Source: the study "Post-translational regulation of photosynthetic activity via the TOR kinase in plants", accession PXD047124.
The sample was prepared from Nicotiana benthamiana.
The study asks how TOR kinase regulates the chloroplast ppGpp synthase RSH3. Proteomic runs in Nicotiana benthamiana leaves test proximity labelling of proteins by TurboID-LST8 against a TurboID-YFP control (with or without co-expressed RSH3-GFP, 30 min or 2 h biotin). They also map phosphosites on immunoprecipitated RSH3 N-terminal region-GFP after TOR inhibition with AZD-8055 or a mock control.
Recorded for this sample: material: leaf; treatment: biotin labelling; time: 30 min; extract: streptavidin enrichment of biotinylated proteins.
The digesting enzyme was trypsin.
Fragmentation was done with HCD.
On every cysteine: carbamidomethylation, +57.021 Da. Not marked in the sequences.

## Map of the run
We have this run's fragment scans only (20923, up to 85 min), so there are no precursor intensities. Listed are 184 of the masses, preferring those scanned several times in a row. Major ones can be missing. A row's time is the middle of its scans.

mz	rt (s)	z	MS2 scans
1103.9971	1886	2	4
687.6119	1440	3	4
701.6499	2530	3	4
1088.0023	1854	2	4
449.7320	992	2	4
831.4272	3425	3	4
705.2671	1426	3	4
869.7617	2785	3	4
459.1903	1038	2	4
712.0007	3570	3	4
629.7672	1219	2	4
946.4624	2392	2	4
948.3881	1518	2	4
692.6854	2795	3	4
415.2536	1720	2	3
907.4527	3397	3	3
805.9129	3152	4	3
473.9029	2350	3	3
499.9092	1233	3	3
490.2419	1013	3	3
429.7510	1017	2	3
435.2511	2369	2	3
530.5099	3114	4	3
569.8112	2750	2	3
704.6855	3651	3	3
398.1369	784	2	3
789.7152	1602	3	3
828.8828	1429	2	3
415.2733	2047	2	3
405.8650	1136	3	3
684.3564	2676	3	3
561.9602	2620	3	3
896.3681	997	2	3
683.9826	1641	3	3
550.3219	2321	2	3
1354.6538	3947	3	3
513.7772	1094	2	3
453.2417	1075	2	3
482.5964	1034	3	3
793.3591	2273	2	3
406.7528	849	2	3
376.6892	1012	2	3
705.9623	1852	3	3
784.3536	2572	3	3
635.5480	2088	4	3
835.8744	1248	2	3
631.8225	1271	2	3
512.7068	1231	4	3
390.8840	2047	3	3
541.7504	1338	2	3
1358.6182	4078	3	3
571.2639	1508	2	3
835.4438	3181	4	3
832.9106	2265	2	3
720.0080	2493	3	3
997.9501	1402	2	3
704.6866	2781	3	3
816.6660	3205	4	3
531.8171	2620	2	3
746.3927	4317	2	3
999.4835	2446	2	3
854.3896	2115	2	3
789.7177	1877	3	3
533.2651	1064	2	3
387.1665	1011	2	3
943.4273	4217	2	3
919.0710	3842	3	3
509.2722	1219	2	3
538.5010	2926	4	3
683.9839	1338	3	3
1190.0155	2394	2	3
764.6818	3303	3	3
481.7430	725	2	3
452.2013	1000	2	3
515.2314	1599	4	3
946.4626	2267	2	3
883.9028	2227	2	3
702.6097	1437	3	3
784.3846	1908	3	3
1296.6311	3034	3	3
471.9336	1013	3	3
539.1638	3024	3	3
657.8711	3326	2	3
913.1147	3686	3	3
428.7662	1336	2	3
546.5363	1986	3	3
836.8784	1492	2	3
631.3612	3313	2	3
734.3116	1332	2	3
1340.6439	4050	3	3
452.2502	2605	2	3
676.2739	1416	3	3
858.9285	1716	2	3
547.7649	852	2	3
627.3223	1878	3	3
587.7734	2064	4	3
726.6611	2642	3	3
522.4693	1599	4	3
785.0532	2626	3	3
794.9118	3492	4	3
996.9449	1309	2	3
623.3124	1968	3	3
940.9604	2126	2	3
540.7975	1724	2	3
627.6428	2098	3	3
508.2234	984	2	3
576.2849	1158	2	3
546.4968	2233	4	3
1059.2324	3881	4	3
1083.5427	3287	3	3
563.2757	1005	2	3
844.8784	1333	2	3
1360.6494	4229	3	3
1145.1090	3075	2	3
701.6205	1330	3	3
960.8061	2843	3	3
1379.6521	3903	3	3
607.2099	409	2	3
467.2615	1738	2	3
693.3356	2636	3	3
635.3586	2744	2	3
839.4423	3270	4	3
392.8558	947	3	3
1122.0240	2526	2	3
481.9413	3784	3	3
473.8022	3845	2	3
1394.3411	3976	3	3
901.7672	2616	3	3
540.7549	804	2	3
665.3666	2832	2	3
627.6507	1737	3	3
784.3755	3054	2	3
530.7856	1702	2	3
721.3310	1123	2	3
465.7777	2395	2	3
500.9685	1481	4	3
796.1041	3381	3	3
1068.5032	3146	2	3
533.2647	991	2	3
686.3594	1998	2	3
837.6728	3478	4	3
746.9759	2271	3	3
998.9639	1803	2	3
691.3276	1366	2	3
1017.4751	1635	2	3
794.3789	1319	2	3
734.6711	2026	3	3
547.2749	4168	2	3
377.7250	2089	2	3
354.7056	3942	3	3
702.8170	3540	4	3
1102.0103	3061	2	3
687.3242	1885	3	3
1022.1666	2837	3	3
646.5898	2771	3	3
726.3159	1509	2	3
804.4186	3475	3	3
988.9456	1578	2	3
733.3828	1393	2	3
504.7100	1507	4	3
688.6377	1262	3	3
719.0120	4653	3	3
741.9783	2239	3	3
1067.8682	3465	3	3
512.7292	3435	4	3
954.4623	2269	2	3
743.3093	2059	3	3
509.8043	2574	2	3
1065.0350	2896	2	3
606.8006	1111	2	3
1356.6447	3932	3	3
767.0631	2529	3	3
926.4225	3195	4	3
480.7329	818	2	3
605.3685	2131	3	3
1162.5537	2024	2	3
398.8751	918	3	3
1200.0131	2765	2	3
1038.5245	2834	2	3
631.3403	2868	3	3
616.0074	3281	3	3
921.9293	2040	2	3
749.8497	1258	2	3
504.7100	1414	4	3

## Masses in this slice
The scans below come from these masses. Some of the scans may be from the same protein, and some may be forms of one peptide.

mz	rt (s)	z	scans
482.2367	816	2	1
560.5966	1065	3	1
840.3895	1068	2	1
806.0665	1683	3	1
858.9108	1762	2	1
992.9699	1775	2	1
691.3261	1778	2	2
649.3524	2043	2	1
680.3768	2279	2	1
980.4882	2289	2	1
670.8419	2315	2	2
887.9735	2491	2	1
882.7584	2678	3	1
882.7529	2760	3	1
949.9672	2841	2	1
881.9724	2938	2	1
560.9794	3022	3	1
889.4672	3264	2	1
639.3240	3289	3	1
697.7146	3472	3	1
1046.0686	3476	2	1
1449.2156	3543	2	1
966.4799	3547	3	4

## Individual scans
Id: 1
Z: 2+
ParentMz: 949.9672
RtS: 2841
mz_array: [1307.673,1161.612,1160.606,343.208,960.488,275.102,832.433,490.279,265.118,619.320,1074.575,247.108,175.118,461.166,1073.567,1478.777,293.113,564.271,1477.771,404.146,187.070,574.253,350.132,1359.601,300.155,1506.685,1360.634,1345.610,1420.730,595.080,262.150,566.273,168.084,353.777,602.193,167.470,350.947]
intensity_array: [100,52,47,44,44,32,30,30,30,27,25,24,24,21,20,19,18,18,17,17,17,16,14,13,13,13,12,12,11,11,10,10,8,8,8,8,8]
Sequences that fit:
* EYEGIFSLQNVEFPAR - 99%
Assigned peaks: {"1307.673": "y11", "1161.612": "y10 iso1", "1160.606": "y10", "343.208": "y3", "960.488": "y8", "275.102": "b2-H2O", "832.433": "y7", "490.279": "y4", "265.118": "a2", "619.320": "y5", "1074.575": "y9 iso1", "175.118": "y1", "461.166": "b4-H2O", "1073.567": "y9", "1478.777": "y13 iso1", "293.113": "b2", "1477.771": "y13", "404.146": "b3-H2O", "187.070": "EG internal", "574.253": "b5-H2O", "350.132": "YEG internal", "300.155": "EGI internal"}

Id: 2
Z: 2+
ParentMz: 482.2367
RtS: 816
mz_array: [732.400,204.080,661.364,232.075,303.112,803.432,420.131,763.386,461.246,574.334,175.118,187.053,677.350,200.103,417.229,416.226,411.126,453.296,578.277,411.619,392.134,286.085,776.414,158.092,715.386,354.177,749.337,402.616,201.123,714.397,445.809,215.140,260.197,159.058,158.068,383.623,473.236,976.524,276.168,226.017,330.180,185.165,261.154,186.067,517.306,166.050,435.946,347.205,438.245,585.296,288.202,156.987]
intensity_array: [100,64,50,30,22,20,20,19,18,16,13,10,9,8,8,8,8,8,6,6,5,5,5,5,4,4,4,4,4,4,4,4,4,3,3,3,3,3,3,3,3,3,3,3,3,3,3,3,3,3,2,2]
Sequences that fit:
* CAASLNATR - 99%
Assigned peaks: {"732.400": "y7", "204.080": "a2", "661.364": "y6", "232.075": "b2", "303.112": "b3", "803.432": "y8", "461.246": "y4", "574.334": "y5", "175.118": "y1", "158.092": "y1-NH3", "715.386": "y7-NH3", "201.123": "SL internal", "714.397": "y7-H2O", "473.236": "parent-H2O^2", "276.168": "y2", "330.180": "y3-NH3", "347.205": "y3"}

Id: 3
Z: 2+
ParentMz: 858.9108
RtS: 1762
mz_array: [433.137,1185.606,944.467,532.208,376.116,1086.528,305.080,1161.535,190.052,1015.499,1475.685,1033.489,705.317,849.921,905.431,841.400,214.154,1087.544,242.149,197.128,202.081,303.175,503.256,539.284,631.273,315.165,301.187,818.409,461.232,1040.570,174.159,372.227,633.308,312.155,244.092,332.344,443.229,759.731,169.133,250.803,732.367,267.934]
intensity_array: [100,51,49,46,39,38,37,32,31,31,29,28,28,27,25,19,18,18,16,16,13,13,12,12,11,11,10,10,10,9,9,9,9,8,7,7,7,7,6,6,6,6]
Sequences that fit:
* (+42.01)-M(+15.99)DAGVVAAPVDATAENK - 99%
Assigned peaks: {"433.137": "b4", "1185.606": "y12", "944.467": "y9", "532.208": "b5", "376.116": "b3", "1086.528": "y11", "305.080": "b2", "190.052": "b1", "1015.499": "y10", "197.128": "PV internal", "631.273": "b6", "461.232": "y4", "312.155": "PVD internal", "244.092": "EN internal", "443.229": "y4-H2O", "169.133": "PV-CO internal"}
Likely interfering peptide: QISNLQQSISDAEQR/2 at m/z 858.93, with b2 242.149, y2 303.175, y4 503.256, y6 705.317, y8 905.431, y9 1033.489

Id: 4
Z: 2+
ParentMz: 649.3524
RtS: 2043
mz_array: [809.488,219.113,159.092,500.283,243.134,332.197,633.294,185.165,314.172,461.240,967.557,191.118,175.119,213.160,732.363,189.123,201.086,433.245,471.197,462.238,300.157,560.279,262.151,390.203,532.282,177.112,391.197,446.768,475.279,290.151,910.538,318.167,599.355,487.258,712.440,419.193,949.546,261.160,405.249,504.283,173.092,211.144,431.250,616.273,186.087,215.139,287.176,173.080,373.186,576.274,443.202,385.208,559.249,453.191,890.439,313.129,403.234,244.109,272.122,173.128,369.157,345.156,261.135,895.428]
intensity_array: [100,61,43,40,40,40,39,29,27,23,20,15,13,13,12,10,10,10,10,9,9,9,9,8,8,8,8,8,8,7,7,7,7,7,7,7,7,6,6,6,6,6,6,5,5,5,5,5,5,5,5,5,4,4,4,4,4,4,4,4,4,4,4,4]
Sequences that fit:
* GSWGTPLVPVER - 90%
Assigned peaks: {"809.488": "y7", "159.092": "W immonium", "500.283": "y4", "967.557": "y9", "175.119": "y1", "471.197": "b5-H2O", "446.768": "y8-H2O^2", "475.279": "y9-H2O^2", "910.538": "y8", "599.355": "y5", "712.440": "y6", "949.546": "y9-H2O", "405.249": "y7^2", "313.129": "b3-H2O", "403.234": "y3", "345.156": "WGT internal"}

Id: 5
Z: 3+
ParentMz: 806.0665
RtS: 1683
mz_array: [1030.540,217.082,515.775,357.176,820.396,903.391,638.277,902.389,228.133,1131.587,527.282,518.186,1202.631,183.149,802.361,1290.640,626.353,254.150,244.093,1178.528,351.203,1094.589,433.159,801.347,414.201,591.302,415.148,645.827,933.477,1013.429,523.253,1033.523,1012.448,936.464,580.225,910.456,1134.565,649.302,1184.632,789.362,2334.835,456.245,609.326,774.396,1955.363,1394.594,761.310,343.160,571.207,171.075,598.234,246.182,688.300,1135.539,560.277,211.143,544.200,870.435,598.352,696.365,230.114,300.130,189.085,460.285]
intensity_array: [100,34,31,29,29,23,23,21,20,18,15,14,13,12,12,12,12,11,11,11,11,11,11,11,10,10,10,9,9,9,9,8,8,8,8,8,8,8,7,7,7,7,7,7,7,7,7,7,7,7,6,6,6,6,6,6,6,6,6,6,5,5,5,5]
Sequences that fit:
* LNEVAVGGSSNDAATPITQSEEVK - 99%
Assigned peaks: {"1030.540": "y9", "217.082": "SE internal", "515.775": "y9^2", "357.176": "b3", "820.396": "y7", "228.133": "b2", "1131.587": "y10", "527.282": "b5", "1202.631": "y11", "183.149": "PI-CO internal", "626.353": "b6", "244.093": "NE internal", "414.201": "NEVA internal", "591.302": "y5", "933.477": "y8", "936.464": "y19-H2O^2", "1184.632": "y11-H2O", "456.245": "b4", "609.326": "b6-NH3", "343.160": "NEV internal", "246.182": "y2", "211.143": "PI internal", "598.352": "a6", "230.114": "TQ internal", "189.085": "SE-CO internal"}

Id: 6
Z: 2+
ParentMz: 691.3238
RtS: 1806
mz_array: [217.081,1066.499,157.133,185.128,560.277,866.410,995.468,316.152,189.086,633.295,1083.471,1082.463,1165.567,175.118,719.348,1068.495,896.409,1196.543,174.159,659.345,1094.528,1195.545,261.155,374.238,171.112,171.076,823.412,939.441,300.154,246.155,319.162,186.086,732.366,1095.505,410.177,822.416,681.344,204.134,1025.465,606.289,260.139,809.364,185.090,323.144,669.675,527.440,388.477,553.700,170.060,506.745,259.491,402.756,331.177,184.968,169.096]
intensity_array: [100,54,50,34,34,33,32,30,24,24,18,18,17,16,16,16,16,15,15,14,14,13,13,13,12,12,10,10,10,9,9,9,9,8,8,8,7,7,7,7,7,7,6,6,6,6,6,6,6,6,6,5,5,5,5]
Sequences that fit:
* SEVAEFCNALGGK - 99%
Assigned peaks: {"217.081": "b2", "1066.499": "y10", "866.410": "y8", "995.468": "y9", "316.152": "b3", "189.086": "a2", "1165.567": "y11", "719.348": "y7", "261.155": "y3", "374.238": "y4", "300.154": "EVA internal", "204.134": "y2"}

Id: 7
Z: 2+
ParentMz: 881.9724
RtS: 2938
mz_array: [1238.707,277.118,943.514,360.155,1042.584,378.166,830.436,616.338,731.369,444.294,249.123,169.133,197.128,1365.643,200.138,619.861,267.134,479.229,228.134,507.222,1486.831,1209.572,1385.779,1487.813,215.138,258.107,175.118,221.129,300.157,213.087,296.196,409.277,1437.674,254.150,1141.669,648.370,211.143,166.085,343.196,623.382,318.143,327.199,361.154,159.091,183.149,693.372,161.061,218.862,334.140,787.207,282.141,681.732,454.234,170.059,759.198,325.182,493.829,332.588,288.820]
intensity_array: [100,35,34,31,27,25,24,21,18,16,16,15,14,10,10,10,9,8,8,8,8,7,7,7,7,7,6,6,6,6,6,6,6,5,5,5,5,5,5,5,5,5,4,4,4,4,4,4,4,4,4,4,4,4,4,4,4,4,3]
Sequences that fit:
* FETFPVVLVDGDGIVR - 99%
Assigned peaks: {"1238.707": "y12", "277.118": "b2", "943.514": "y9", "360.155": "b3-H2O", "1042.584": "y10", "378.166": "b3", "830.436": "y8", "616.338": "y6", "731.369": "y7", "444.294": "y4", "249.123": "a2", "169.133": "PV-CO internal", "197.128": "PV internal", "619.861": "y12^2", "507.222": "b4-H2O", "1486.831": "y14", "1385.779": "y13", "175.118": "y1", "296.196": "PVV internal", "409.277": "PVVL internal", "1141.669": "y11"}

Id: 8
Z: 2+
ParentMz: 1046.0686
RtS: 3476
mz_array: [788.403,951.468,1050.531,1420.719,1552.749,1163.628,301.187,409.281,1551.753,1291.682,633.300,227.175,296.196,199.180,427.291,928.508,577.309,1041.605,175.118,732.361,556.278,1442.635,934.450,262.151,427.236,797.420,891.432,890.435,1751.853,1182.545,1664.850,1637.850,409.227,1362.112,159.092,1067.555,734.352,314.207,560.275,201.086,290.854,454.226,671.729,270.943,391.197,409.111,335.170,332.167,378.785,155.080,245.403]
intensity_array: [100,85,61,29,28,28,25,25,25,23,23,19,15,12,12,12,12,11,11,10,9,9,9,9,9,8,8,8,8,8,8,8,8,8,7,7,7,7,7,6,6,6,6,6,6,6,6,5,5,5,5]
Sequences that fit:
* LILSLMEQLVYPNPAAYR - 99%
Assigned peaks: {"788.403": "y7", "951.468": "y8", "1050.531": "y9", "1420.719": "y12", "1552.749": "y13 iso1", "1163.628": "y10", "409.281": "b4-H2O", "1551.753": "y13", "1291.682": "y11", "227.175": "b2", "296.196": "ILS-H2O internal", "199.180": "a2", "427.291": "b4", "928.508": "b8", "577.309": "y5", "1041.605": "b9", "175.118": "y1", "934.450": "y8-NH3", "1751.853": "y15", "1664.850": "y14", "409.227": "y3", "314.207": "ILS internal", "560.275": "y5-NH3"}

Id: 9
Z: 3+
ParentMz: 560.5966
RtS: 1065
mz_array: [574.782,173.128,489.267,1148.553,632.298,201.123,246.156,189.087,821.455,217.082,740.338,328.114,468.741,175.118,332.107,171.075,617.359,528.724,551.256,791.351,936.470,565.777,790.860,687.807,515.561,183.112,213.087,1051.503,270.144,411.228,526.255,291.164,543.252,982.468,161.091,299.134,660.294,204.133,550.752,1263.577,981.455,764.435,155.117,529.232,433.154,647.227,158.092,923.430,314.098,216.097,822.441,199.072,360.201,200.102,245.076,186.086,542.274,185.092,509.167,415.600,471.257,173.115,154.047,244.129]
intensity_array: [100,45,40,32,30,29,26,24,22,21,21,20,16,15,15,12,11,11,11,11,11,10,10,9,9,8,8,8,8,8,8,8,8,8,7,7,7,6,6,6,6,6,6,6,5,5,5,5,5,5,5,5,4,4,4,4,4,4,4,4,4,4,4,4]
Sequences that fit:
* VTSEDPDDGFKPTSGK - 99%
Assigned peaks: {"574.782": "y11^2", "173.128": "a2", "489.267": "y5", "1148.553": "y11", "632.298": "y12^2", "201.123": "b2", "189.087": "TS internal", "821.455": "y8", "217.082": "SE internal", "740.338": "y14^2", "328.114": "DPD internal", "468.741": "y9^2", "332.107": "SED internal", "171.075": "TS-H2O internal", "617.359": "y6", "936.470": "y9", "565.777": "y11-H2O^2", "790.860": "y15^2", "687.807": "y13-H2O^2", "183.112": "b2-H2O", "213.087": "DP internal", "1051.503": "y10", "270.144": "b3-H2O", "411.228": "y8^2", "526.255": "y10^2", "291.164": "y3", "161.091": "TS-CO internal", "660.294": "PDDGFK internal", "204.133": "y2", "1263.577": "y12", "764.435": "y7", "433.154": "TSED internal", "314.098": "SED-H2O internal", "199.072": "SE-H2O internal", "245.076": "ED internal", "185.092": "DP-CO internal", "471.257": "y5-H2O"}

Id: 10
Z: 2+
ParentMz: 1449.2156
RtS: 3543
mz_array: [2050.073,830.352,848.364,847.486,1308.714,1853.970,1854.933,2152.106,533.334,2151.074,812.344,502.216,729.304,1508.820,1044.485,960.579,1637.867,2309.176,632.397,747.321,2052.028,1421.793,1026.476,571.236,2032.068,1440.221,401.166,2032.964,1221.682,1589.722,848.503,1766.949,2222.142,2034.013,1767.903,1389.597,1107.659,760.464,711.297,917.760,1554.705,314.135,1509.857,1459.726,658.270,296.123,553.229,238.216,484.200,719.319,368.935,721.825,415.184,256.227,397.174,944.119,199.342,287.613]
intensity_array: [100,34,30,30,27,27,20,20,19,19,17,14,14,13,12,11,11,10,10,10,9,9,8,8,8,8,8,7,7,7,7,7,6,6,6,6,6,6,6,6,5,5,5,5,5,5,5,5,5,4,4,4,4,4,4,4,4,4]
Sequences that fit:
* SPSETSSATPVSEESISNFISQVSSLVK - 98%
Assigned peaks: {"2050.073": "y19", "830.352": "b9-H2O", "848.364": "b9", "847.486": "y8", "1308.714": "y12", "1853.970": "y17", "533.334": "y5", "502.216": "b5", "729.304": "b8-H2O", "1508.820": "y14", "1044.485": "b11", "960.579": "y9", "1637.867": "y15", "2309.176": "y22", "632.397": "y6", "747.321": "b8", "1421.793": "y13", "1026.476": "b11-H2O", "571.236": "b6-H2O", "2032.068": "y19-H2O", "1440.221": "parent-H2O^2", "401.166": "b4", "2032.964": "b20-H2O", "1221.682": "y11", "1589.722": "b16", "1766.949": "y16", "2222.142": "y21", "1389.597": "b14", "1107.659": "y10", "760.464": "y7", "314.135": "PSE internal", "658.270": "b7-H2O", "296.123": "PSE-H2O internal", "484.200": "b5-H2O", "719.319": "a8", "415.184": "PSET internal"}

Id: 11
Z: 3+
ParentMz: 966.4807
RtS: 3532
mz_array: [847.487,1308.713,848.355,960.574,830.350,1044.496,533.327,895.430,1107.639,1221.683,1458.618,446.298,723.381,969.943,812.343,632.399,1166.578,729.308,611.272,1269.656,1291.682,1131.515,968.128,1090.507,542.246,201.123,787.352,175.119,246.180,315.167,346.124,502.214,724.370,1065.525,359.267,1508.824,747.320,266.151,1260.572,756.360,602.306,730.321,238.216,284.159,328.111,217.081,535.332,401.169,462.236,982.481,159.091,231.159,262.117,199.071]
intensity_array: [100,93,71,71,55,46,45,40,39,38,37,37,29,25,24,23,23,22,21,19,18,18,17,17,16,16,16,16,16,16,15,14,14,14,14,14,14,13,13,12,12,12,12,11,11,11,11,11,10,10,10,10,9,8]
Same neutral mass as scan 10, in a different charge state and at about the same time. The peaks in common include scan 10's y5, y6, y8, y9, y10, y11, y12 and y14.
Sequences that fit:
* SPSETSSATPVSEESISNFISQVSSLVK - 99%
Assigned peaks: {"847.487": "y8", "1308.713": "y12", "848.355": "b9", "960.574": "y9", "830.350": "b9-H2O", "1044.496": "b11", "533.327": "y5", "1107.639": "y10", "1221.683": "y11", "1458.618": "b15-H2O", "446.298": "y4", "632.399": "y6", "729.308": "b8-H2O", "1291.682": "y12-NH3", "1131.515": "b12", "542.246": "PVSEE internal", "201.123": "SI internal", "246.180": "y2", "315.167": "ISN internal", "346.124": "SEE internal", "502.214": "b5", "359.267": "y3", "1508.824": "y14", "747.320": "b8", "266.151": "PVS-H2O internal", "1260.572": "b13", "284.159": "PVS internal", "217.081": "SE internal", "401.169": "b4", "462.236": "ISNF internal", "262.117": "NF internal", "199.071": "SE-H2O internal"}

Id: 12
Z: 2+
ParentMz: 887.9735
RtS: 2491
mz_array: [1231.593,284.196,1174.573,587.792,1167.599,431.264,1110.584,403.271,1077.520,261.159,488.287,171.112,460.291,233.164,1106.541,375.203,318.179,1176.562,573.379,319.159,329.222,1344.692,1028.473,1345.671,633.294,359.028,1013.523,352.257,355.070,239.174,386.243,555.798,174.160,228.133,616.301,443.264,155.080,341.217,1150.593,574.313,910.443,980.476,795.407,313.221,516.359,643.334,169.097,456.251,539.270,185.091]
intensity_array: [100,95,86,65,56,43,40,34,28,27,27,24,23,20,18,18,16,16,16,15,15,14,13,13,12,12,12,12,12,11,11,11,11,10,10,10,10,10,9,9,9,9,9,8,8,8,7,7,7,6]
Sequences that fit:
* GIIFLGPPATSM(+15.99)AALGDK - 99%
Assigned peaks: {"1231.593": "y13", "284.196": "b3", "1174.573": "y12", "587.792": "y12^2", "1167.599": "y13-CH4SO", "431.264": "b4", "403.271": "a4", "1077.520": "y11", "261.159": "IF internal", "171.112": "b2", "233.164": "IF-CO internal", "318.179": "FLG internal", "319.159": "y3", "1344.692": "y14", "1013.523": "y11-CH4SO", "616.301": "y13^2", "155.080": "GP internal", "574.313": "y6", "980.476": "y10", "169.097": "PA internal", "539.270": "y11^2"}

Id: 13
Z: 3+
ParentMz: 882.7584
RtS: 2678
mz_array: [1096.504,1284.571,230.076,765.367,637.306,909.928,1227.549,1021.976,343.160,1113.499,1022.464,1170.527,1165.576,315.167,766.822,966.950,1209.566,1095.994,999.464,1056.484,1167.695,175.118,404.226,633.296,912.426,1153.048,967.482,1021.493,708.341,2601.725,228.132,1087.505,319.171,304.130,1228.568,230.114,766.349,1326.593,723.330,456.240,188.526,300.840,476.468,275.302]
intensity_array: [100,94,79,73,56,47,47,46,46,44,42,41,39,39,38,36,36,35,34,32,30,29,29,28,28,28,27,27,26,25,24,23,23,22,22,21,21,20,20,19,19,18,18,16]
Sequences that fit:
* DGGLLMQLDGNSHVIYAEEEAAGTR - 75%
* DGGLLMQLN(+0.98)GNSHVIYAEEEAAGTR - 10%
* something unlisted - 15%
Assigned peaks (first sequence): {"1096.504": "y10", "230.076": "b3", "909.928": "y17^2", "1227.549": "b24-H2O^2", "1021.976": "b19^2", "343.160": "b4", "1113.499": "b21-NH3^2", "315.167": "a4", "1209.566": "y11", "1095.994": "y20^2", "175.118": "y1", "404.226": "y4", "1021.493": "y19-H2O^2", "228.132": "GGL internal", "1087.505": "y20-NH3^2", "230.114": "AGT internal", "456.240": "b5"}

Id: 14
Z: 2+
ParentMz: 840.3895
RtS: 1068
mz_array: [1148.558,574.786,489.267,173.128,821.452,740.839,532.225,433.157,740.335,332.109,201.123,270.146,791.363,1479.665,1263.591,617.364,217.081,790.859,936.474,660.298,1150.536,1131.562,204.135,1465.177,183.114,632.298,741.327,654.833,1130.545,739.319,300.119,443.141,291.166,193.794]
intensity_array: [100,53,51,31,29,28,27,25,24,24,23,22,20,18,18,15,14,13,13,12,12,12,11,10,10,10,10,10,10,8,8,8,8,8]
Same neutral mass as scan 9, in a different charge state and at about the same time. Shared peaks include scan 9's y8, y9, y11, y11^2, y12, y12^2, y14^2 and y15^2.
Sequences that fit:
* VTSEDPDDGFKPTSGK - 99%
Assigned peaks: {"1148.558": "y11", "574.786": "y11^2", "489.267": "y5", "173.128": "a2", "821.452": "y8", "740.839": "y14^2 iso1", "532.225": "b5", "433.157": "TSED internal", "740.335": "y14^2", "332.109": "SED internal", "201.123": "b2", "270.146": "b3-H2O", "791.363": "y15^2 iso1", "1479.665": "y14", "1263.591": "y12", "617.364": "y6", "217.081": "SE internal", "790.859": "y15^2", "936.474": "y9", "660.298": "PDDGFK internal", "204.135": "y2", "183.114": "b2-H2O", "632.298": "y12^2", "1130.545": "y11-H2O", "443.141": "DPDD internal", "291.166": "y3"}

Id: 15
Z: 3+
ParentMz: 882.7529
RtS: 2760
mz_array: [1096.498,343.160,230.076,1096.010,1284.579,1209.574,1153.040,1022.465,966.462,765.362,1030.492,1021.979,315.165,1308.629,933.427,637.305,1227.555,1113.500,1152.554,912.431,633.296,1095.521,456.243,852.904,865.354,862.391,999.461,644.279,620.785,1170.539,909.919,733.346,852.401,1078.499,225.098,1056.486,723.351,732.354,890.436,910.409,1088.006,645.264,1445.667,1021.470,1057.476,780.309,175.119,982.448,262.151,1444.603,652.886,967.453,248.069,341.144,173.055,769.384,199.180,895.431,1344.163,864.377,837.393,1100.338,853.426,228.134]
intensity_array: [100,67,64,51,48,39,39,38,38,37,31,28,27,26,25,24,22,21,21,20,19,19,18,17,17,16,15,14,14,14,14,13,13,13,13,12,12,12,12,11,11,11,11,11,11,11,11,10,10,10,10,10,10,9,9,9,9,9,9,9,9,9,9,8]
Sequences that fit:
* DGGLLMQLDGNSHVIYAEEEAAGTR - 99%
Assigned peaks: {"1096.498": "y10", "343.160": "b4", "230.076": "b3", "1096.010": "y20^2", "1209.574": "y11", "966.462": "y18^2", "1030.492": "y19^2", "1021.979": "b19^2", "315.165": "a4", "1308.629": "y12", "933.427": "y9", "1227.555": "b24-H2O^2", "1113.500": "b21-NH3^2", "1152.554": "y21^2", "456.243": "b5", "852.904": "y16^2 iso1", "862.391": "y8", "909.919": "y17^2", "733.346": "y7", "852.401": "y16^2", "1078.499": "y10-H2O", "225.098": "SH internal", "723.351": "y13^2", "1021.470": "y19-H2O^2", "175.119": "y1", "982.448": "b10-H2O", "173.055": "b2", "228.134": "GGL internal"}

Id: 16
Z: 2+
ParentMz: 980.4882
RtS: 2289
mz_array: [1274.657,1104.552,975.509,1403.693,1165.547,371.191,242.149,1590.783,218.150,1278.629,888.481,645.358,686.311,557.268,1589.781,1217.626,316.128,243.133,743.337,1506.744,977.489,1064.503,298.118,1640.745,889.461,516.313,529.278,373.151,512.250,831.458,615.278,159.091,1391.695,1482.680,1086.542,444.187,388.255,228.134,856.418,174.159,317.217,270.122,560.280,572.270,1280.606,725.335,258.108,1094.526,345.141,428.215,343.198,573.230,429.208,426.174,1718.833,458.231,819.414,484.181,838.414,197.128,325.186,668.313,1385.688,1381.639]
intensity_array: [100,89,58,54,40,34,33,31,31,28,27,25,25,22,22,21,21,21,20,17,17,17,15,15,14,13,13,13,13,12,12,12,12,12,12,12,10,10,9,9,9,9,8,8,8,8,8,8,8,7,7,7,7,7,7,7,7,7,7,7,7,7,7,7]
Sequences that fit: not identified

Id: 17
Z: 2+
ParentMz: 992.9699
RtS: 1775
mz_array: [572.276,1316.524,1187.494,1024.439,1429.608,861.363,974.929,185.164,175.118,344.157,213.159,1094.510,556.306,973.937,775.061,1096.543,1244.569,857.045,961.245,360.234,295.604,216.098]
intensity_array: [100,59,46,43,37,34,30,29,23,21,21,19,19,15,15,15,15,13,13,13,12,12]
Sequences that fit:
* VLSQQIEYYSSDPNADR - 99%
Assigned peaks: {"572.276": "y5", "1316.524": "y11", "1187.494": "y10", "1024.439": "y9", "1429.608": "y12", "861.363": "y8", "185.164": "a2", "175.118": "y1", "344.157": "y3-NH3", "213.159": "b2", "556.306": "b5", "216.098": "SQ internal"}

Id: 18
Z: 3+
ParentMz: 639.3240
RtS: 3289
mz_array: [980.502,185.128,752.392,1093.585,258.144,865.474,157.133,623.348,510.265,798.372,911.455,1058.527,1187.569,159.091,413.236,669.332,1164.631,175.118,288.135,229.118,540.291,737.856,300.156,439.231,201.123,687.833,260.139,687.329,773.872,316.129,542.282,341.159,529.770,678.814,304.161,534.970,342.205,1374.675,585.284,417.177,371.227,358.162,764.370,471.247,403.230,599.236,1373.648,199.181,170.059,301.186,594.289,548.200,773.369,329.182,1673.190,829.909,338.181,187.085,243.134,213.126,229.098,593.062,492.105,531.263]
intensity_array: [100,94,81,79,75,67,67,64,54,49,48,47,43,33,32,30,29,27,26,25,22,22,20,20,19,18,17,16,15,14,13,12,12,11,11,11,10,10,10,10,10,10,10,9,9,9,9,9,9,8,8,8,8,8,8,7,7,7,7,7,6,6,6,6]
Sequences that fit:
* SGLIATWEFLEEHVER - 99%
Assigned peaks: {"258.144": "b3", "798.372": "y6", "911.455": "y7", "1058.527": "y8", "1187.569": "y9", "159.091": "W immonium", "669.332": "y5", "175.118": "y1", "540.291": "y4", "737.856": "y11^2", "687.833": "y10^2 iso1", "687.329": "y10^2", "773.872": "y12^2 iso1", "529.770": "y8^2", "678.814": "y10-NH3^2", "304.161": "y2", "585.284": "y9-H2O^2", "417.177": "TWE internal", "371.227": "b4", "764.370": "y12-H2O^2", "403.230": "y3", "1373.648": "y10", "594.289": "y9^2", "773.369": "y12^2", "829.909": "y13^2"}
Likely interfering peptide: LALDLEIATYR/2 at m/z 639.36, with b2 185.128, y2 338.181, b4 413.236, y3 439.231, y4 510.265, y5 623.348, y6 752.392, y7 865.474, y8 980.502, y9 1093.585, y10 1164.631

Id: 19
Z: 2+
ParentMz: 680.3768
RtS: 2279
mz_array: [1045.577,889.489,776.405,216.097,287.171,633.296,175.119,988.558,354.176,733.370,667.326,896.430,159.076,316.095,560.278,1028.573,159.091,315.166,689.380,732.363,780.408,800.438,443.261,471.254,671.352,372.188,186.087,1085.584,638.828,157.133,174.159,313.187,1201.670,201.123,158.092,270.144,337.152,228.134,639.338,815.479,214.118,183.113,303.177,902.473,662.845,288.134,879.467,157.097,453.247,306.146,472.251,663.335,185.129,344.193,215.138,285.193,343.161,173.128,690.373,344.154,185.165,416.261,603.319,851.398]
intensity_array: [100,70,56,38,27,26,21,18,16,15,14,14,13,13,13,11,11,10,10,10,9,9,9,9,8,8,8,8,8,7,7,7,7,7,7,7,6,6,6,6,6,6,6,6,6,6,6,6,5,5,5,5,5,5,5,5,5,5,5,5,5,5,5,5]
Sequences that fit:
* SAGVGVISCIIQR - 99%
Assigned peaks: {"1045.577": "y9", "889.489": "y7", "776.405": "y6", "216.097": "b3", "287.171": "a4", "175.119": "y1", "988.558": "y8", "354.176": "b5-H2O", "159.076": "b2", "315.166": "b4", "689.380": "y5", "443.261": "a6", "471.254": "b6", "372.188": "b5", "313.187": "GVGV internal", "1201.670": "y11", "201.123": "IS internal", "158.092": "y1-NH3", "228.134": "AGV internal", "214.118": "GVG internal", "183.113": "IS-H2O internal", "303.177": "y2", "157.097": "GV internal", "453.247": "b6-H2O", "344.193": "a5", "173.128": "IS-CO internal", "416.261": "y3"}

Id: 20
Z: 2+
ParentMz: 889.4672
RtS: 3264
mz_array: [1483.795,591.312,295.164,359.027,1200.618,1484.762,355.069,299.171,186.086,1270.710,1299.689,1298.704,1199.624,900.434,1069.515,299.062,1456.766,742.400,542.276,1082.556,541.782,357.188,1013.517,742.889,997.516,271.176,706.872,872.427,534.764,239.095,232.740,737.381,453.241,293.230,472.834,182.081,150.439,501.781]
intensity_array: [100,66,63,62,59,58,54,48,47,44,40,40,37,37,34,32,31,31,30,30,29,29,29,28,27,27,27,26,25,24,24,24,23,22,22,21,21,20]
Sequences that fit:
* AERPPWYLSVVGGALY - 99%
Assigned peaks: {"1483.795": "b14", "591.312": "b10-H2O^2", "295.164": "y2", "299.171": "GGAL internal", "186.086": "GGA internal", "1298.704": "b11", "1199.624": "b10", "900.434": "b7", "742.400": "b14^2", "542.276": "b9-NH3^2", "1082.556": "b9-H2O", "541.782": "b9-H2O^2", "357.188": "b3", "1013.517": "b8", "706.872": "b13^2", "737.381": "b6", "182.081": "y1"}

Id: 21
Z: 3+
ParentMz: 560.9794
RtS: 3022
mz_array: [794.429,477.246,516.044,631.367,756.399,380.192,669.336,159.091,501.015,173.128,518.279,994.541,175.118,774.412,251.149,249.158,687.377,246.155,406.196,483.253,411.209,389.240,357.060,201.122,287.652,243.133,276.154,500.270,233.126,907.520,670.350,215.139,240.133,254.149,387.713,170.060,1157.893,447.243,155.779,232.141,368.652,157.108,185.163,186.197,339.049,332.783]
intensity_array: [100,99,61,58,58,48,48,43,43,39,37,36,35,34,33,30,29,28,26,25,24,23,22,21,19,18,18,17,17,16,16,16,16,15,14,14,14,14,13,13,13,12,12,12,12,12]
Sequences that fit:
* HLEPPLSIYLELEK - 99%
Assigned peaks: {"794.429": "y6", "477.246": "b4", "631.367": "y5", "756.399": "b7-H2O", "380.192": "b3", "173.128": "LS-CO internal", "518.279": "y4", "994.541": "y8", "774.412": "b7", "251.149": "b2", "687.377": "b6", "406.196": "YLE internal", "389.240": "y3", "201.122": "LS internal", "287.652": "b5^2", "243.133": "LE internal", "276.154": "y2", "500.270": "y4-H2O", "907.520": "y7", "215.139": "LE-CO internal", "387.713": "b7^2"}

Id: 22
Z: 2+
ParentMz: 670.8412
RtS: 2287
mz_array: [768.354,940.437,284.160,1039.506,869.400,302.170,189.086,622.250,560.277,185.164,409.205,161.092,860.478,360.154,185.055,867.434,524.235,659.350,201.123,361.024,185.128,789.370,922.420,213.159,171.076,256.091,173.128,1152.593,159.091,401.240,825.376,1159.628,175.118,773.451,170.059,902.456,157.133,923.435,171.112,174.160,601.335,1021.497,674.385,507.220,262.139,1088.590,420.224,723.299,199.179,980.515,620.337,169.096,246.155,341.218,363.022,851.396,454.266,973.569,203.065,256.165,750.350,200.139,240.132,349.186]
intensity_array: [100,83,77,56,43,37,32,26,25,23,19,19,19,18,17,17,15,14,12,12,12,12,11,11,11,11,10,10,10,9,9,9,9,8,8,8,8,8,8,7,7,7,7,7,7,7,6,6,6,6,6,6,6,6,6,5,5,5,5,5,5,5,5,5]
Sequences that fit:
* TSIVATPFDFDK - 99%
Assigned peaks: {"768.354": "y6", "940.437": "y8", "284.160": "b3-H2O", "1039.506": "y9", "869.400": "y7", "302.170": "b3", "189.086": "b2", "622.250": "PFDFD internal", "185.164": "IV-CO internal", "409.205": "y3", "161.092": "a2", "360.154": "PFD internal", "524.235": "y4", "201.123": "SI internal", "922.420": "y8-H2O", "213.159": "IV internal", "171.076": "b2-H2O", "173.128": "SI-CO internal", "1152.593": "y10", "401.240": "b4", "171.112": "VA internal", "1021.497": "y9-H2O", "507.220": "PFDF internal", "262.139": "y2", "851.396": "y7-H2O", "454.266": "b5-H2O", "750.350": "y6-H2O"}

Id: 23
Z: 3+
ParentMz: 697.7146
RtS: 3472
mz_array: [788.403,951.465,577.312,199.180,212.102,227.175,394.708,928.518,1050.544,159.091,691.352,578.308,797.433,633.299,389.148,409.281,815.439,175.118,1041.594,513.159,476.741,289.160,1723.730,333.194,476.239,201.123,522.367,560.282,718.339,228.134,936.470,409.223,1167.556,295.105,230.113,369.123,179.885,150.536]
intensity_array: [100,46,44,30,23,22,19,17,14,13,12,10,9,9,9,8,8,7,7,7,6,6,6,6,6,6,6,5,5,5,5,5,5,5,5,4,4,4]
Same neutral mass as scan 8, at another charge and at about the same time. The peaks in common include that scan's b8, b9, y1, y3, y5, y7, y8 and y9.
Sequences that fit:
* LILSLMEQLVYPNPAAYR - 99%
Assigned peaks: {"788.403": "y7", "951.465": "y8", "577.312": "y5", "199.180": "a2", "212.102": "PN internal", "227.175": "b2", "394.708": "y7^2", "928.518": "b8", "1050.544": "y9", "691.352": "y6", "389.148": "MEQ internal", "409.281": "b4-H2O", "175.118": "y1", "1041.594": "b9", "476.741": "y8^2 iso1", "289.160": "y5^2", "476.239": "y8^2", "201.123": "LS internal", "522.367": "b5-H2O", "560.282": "y5-NH3", "409.223": "y3"}

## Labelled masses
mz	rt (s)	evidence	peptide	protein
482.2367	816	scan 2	CAASLNATR	a variant or close relative of Acetyl-CoA carboxylase 1 (A0AC58SC23)
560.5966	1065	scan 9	VTSEDPDDGFKPTSGK	Acetyl-CoA carboxylase 1 (A0AC58SC23)
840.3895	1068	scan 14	VTSEDPDDGFKPTSGK	Acetyl-CoA carboxylase 1 (A0AC58SC23)
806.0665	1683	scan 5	LNEVAVGGSSNDAATPITQSEEVK	Biotin carboxyl carrier protein of acetyl-CoA carboxylase (A0A1U7UYW6)
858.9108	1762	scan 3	(+42.01)-M(+15.99)DAGVVAAPVDATAENK	40S ribosomal protein S5 (A0A1S4AYA1)
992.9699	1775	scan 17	VLSQQIEYYSSDPNADR	Vesicle-associated membrane protein 711 (A0A1U7YTB2)
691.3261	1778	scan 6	SEVAEFCNALGGK	Acetyl-CoA carboxylase 1 (A0AC58SC23)
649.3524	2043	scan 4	GSWGTPLVPVER	a variant or close relative of Acetyl-CoA carboxylase 1 (A0AC58SC23)
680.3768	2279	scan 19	SAGVGVISCIIQR	Acetyl-CoA carboxylase 1 (A0AC58SC23)
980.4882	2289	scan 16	unknown	-
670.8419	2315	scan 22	TSIVATPFDFDK	Acetyl-CoA carboxylase 1 (A0AC58SC23)
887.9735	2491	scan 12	GIIFLGPPATSM(+15.99)AALGDK	a variant or close relative of Acetyl-CoA carboxylase 1 (A0AC58SC23)
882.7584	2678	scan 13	DGGLLMQLDGNSHVIYAEEEAAGTR (uncertain)	Acetyl-CoA carboxylase 1 (A0AC58SC23) (or a close relative), if the peptide is right
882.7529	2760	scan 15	DGGLLMQLDGNSHVIYAEEEAAGTR	Acetyl-CoA carboxylase 1 (A0AC58SC23) (or a close relative)
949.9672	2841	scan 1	EYEGIFSLQNVEFPAR	a variant or close relative of Acetyl-CoA carboxylase 1 (A0AC58SC23)
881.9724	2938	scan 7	FETFPVVLVDGDGIVR	psbB
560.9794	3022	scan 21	HLEPPLSIYLELEK	a variant or close relative of Acetyl-CoA carboxylase 1 (A0AC58SC23)
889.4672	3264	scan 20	AERPPWYLSVVGGALY	Acetyl-CoA carboxylase 1 (A0AC58SC23)
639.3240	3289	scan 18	SGLIATWEFLEEHVER	a variant or close relative of Acetyl-CoA carboxylase 1 (A0AC58SC23)
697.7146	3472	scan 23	LILSLMEQLVYPNPAAYR	Acetyl-CoA carboxylase 1 (A0AC58SC23)
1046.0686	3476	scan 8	LILSLMEQLVYPNPAAYR	Acetyl-CoA carboxylase 1 (A0AC58SC23)
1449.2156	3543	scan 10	SPSETSSATPVSEESISNFISQVSSLVK	Biotin carboxyl carrier protein of acetyl-CoA carboxylase (A0A1U7UYW6)
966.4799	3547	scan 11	SPSETSSATPVSEESISNFISQVSSLVK	Biotin carboxyl carrier protein of acetyl-CoA carboxylase (A0A1U7UYW6)

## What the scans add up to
- Scans 1, 2, 4, 6, 8, 9, 12, 14, 15, 18, 19, 20, 21, 22 and 23: 13 peptides of Acetyl-CoA carboxylase 1 (LOC107784654, A0AC58SC23, Nicotiana tabacum) or of its close relatives. Scan 13 may belong here too.
- Scans 5, 10 and 11: 2 peptides of Biotin carboxyl carrier protein of acetyl-CoA carboxylase (LOC104211915, A0A1U7UYW6, Nicotiana sylvestris). These scans cover residues 75-126 of its 289 residues.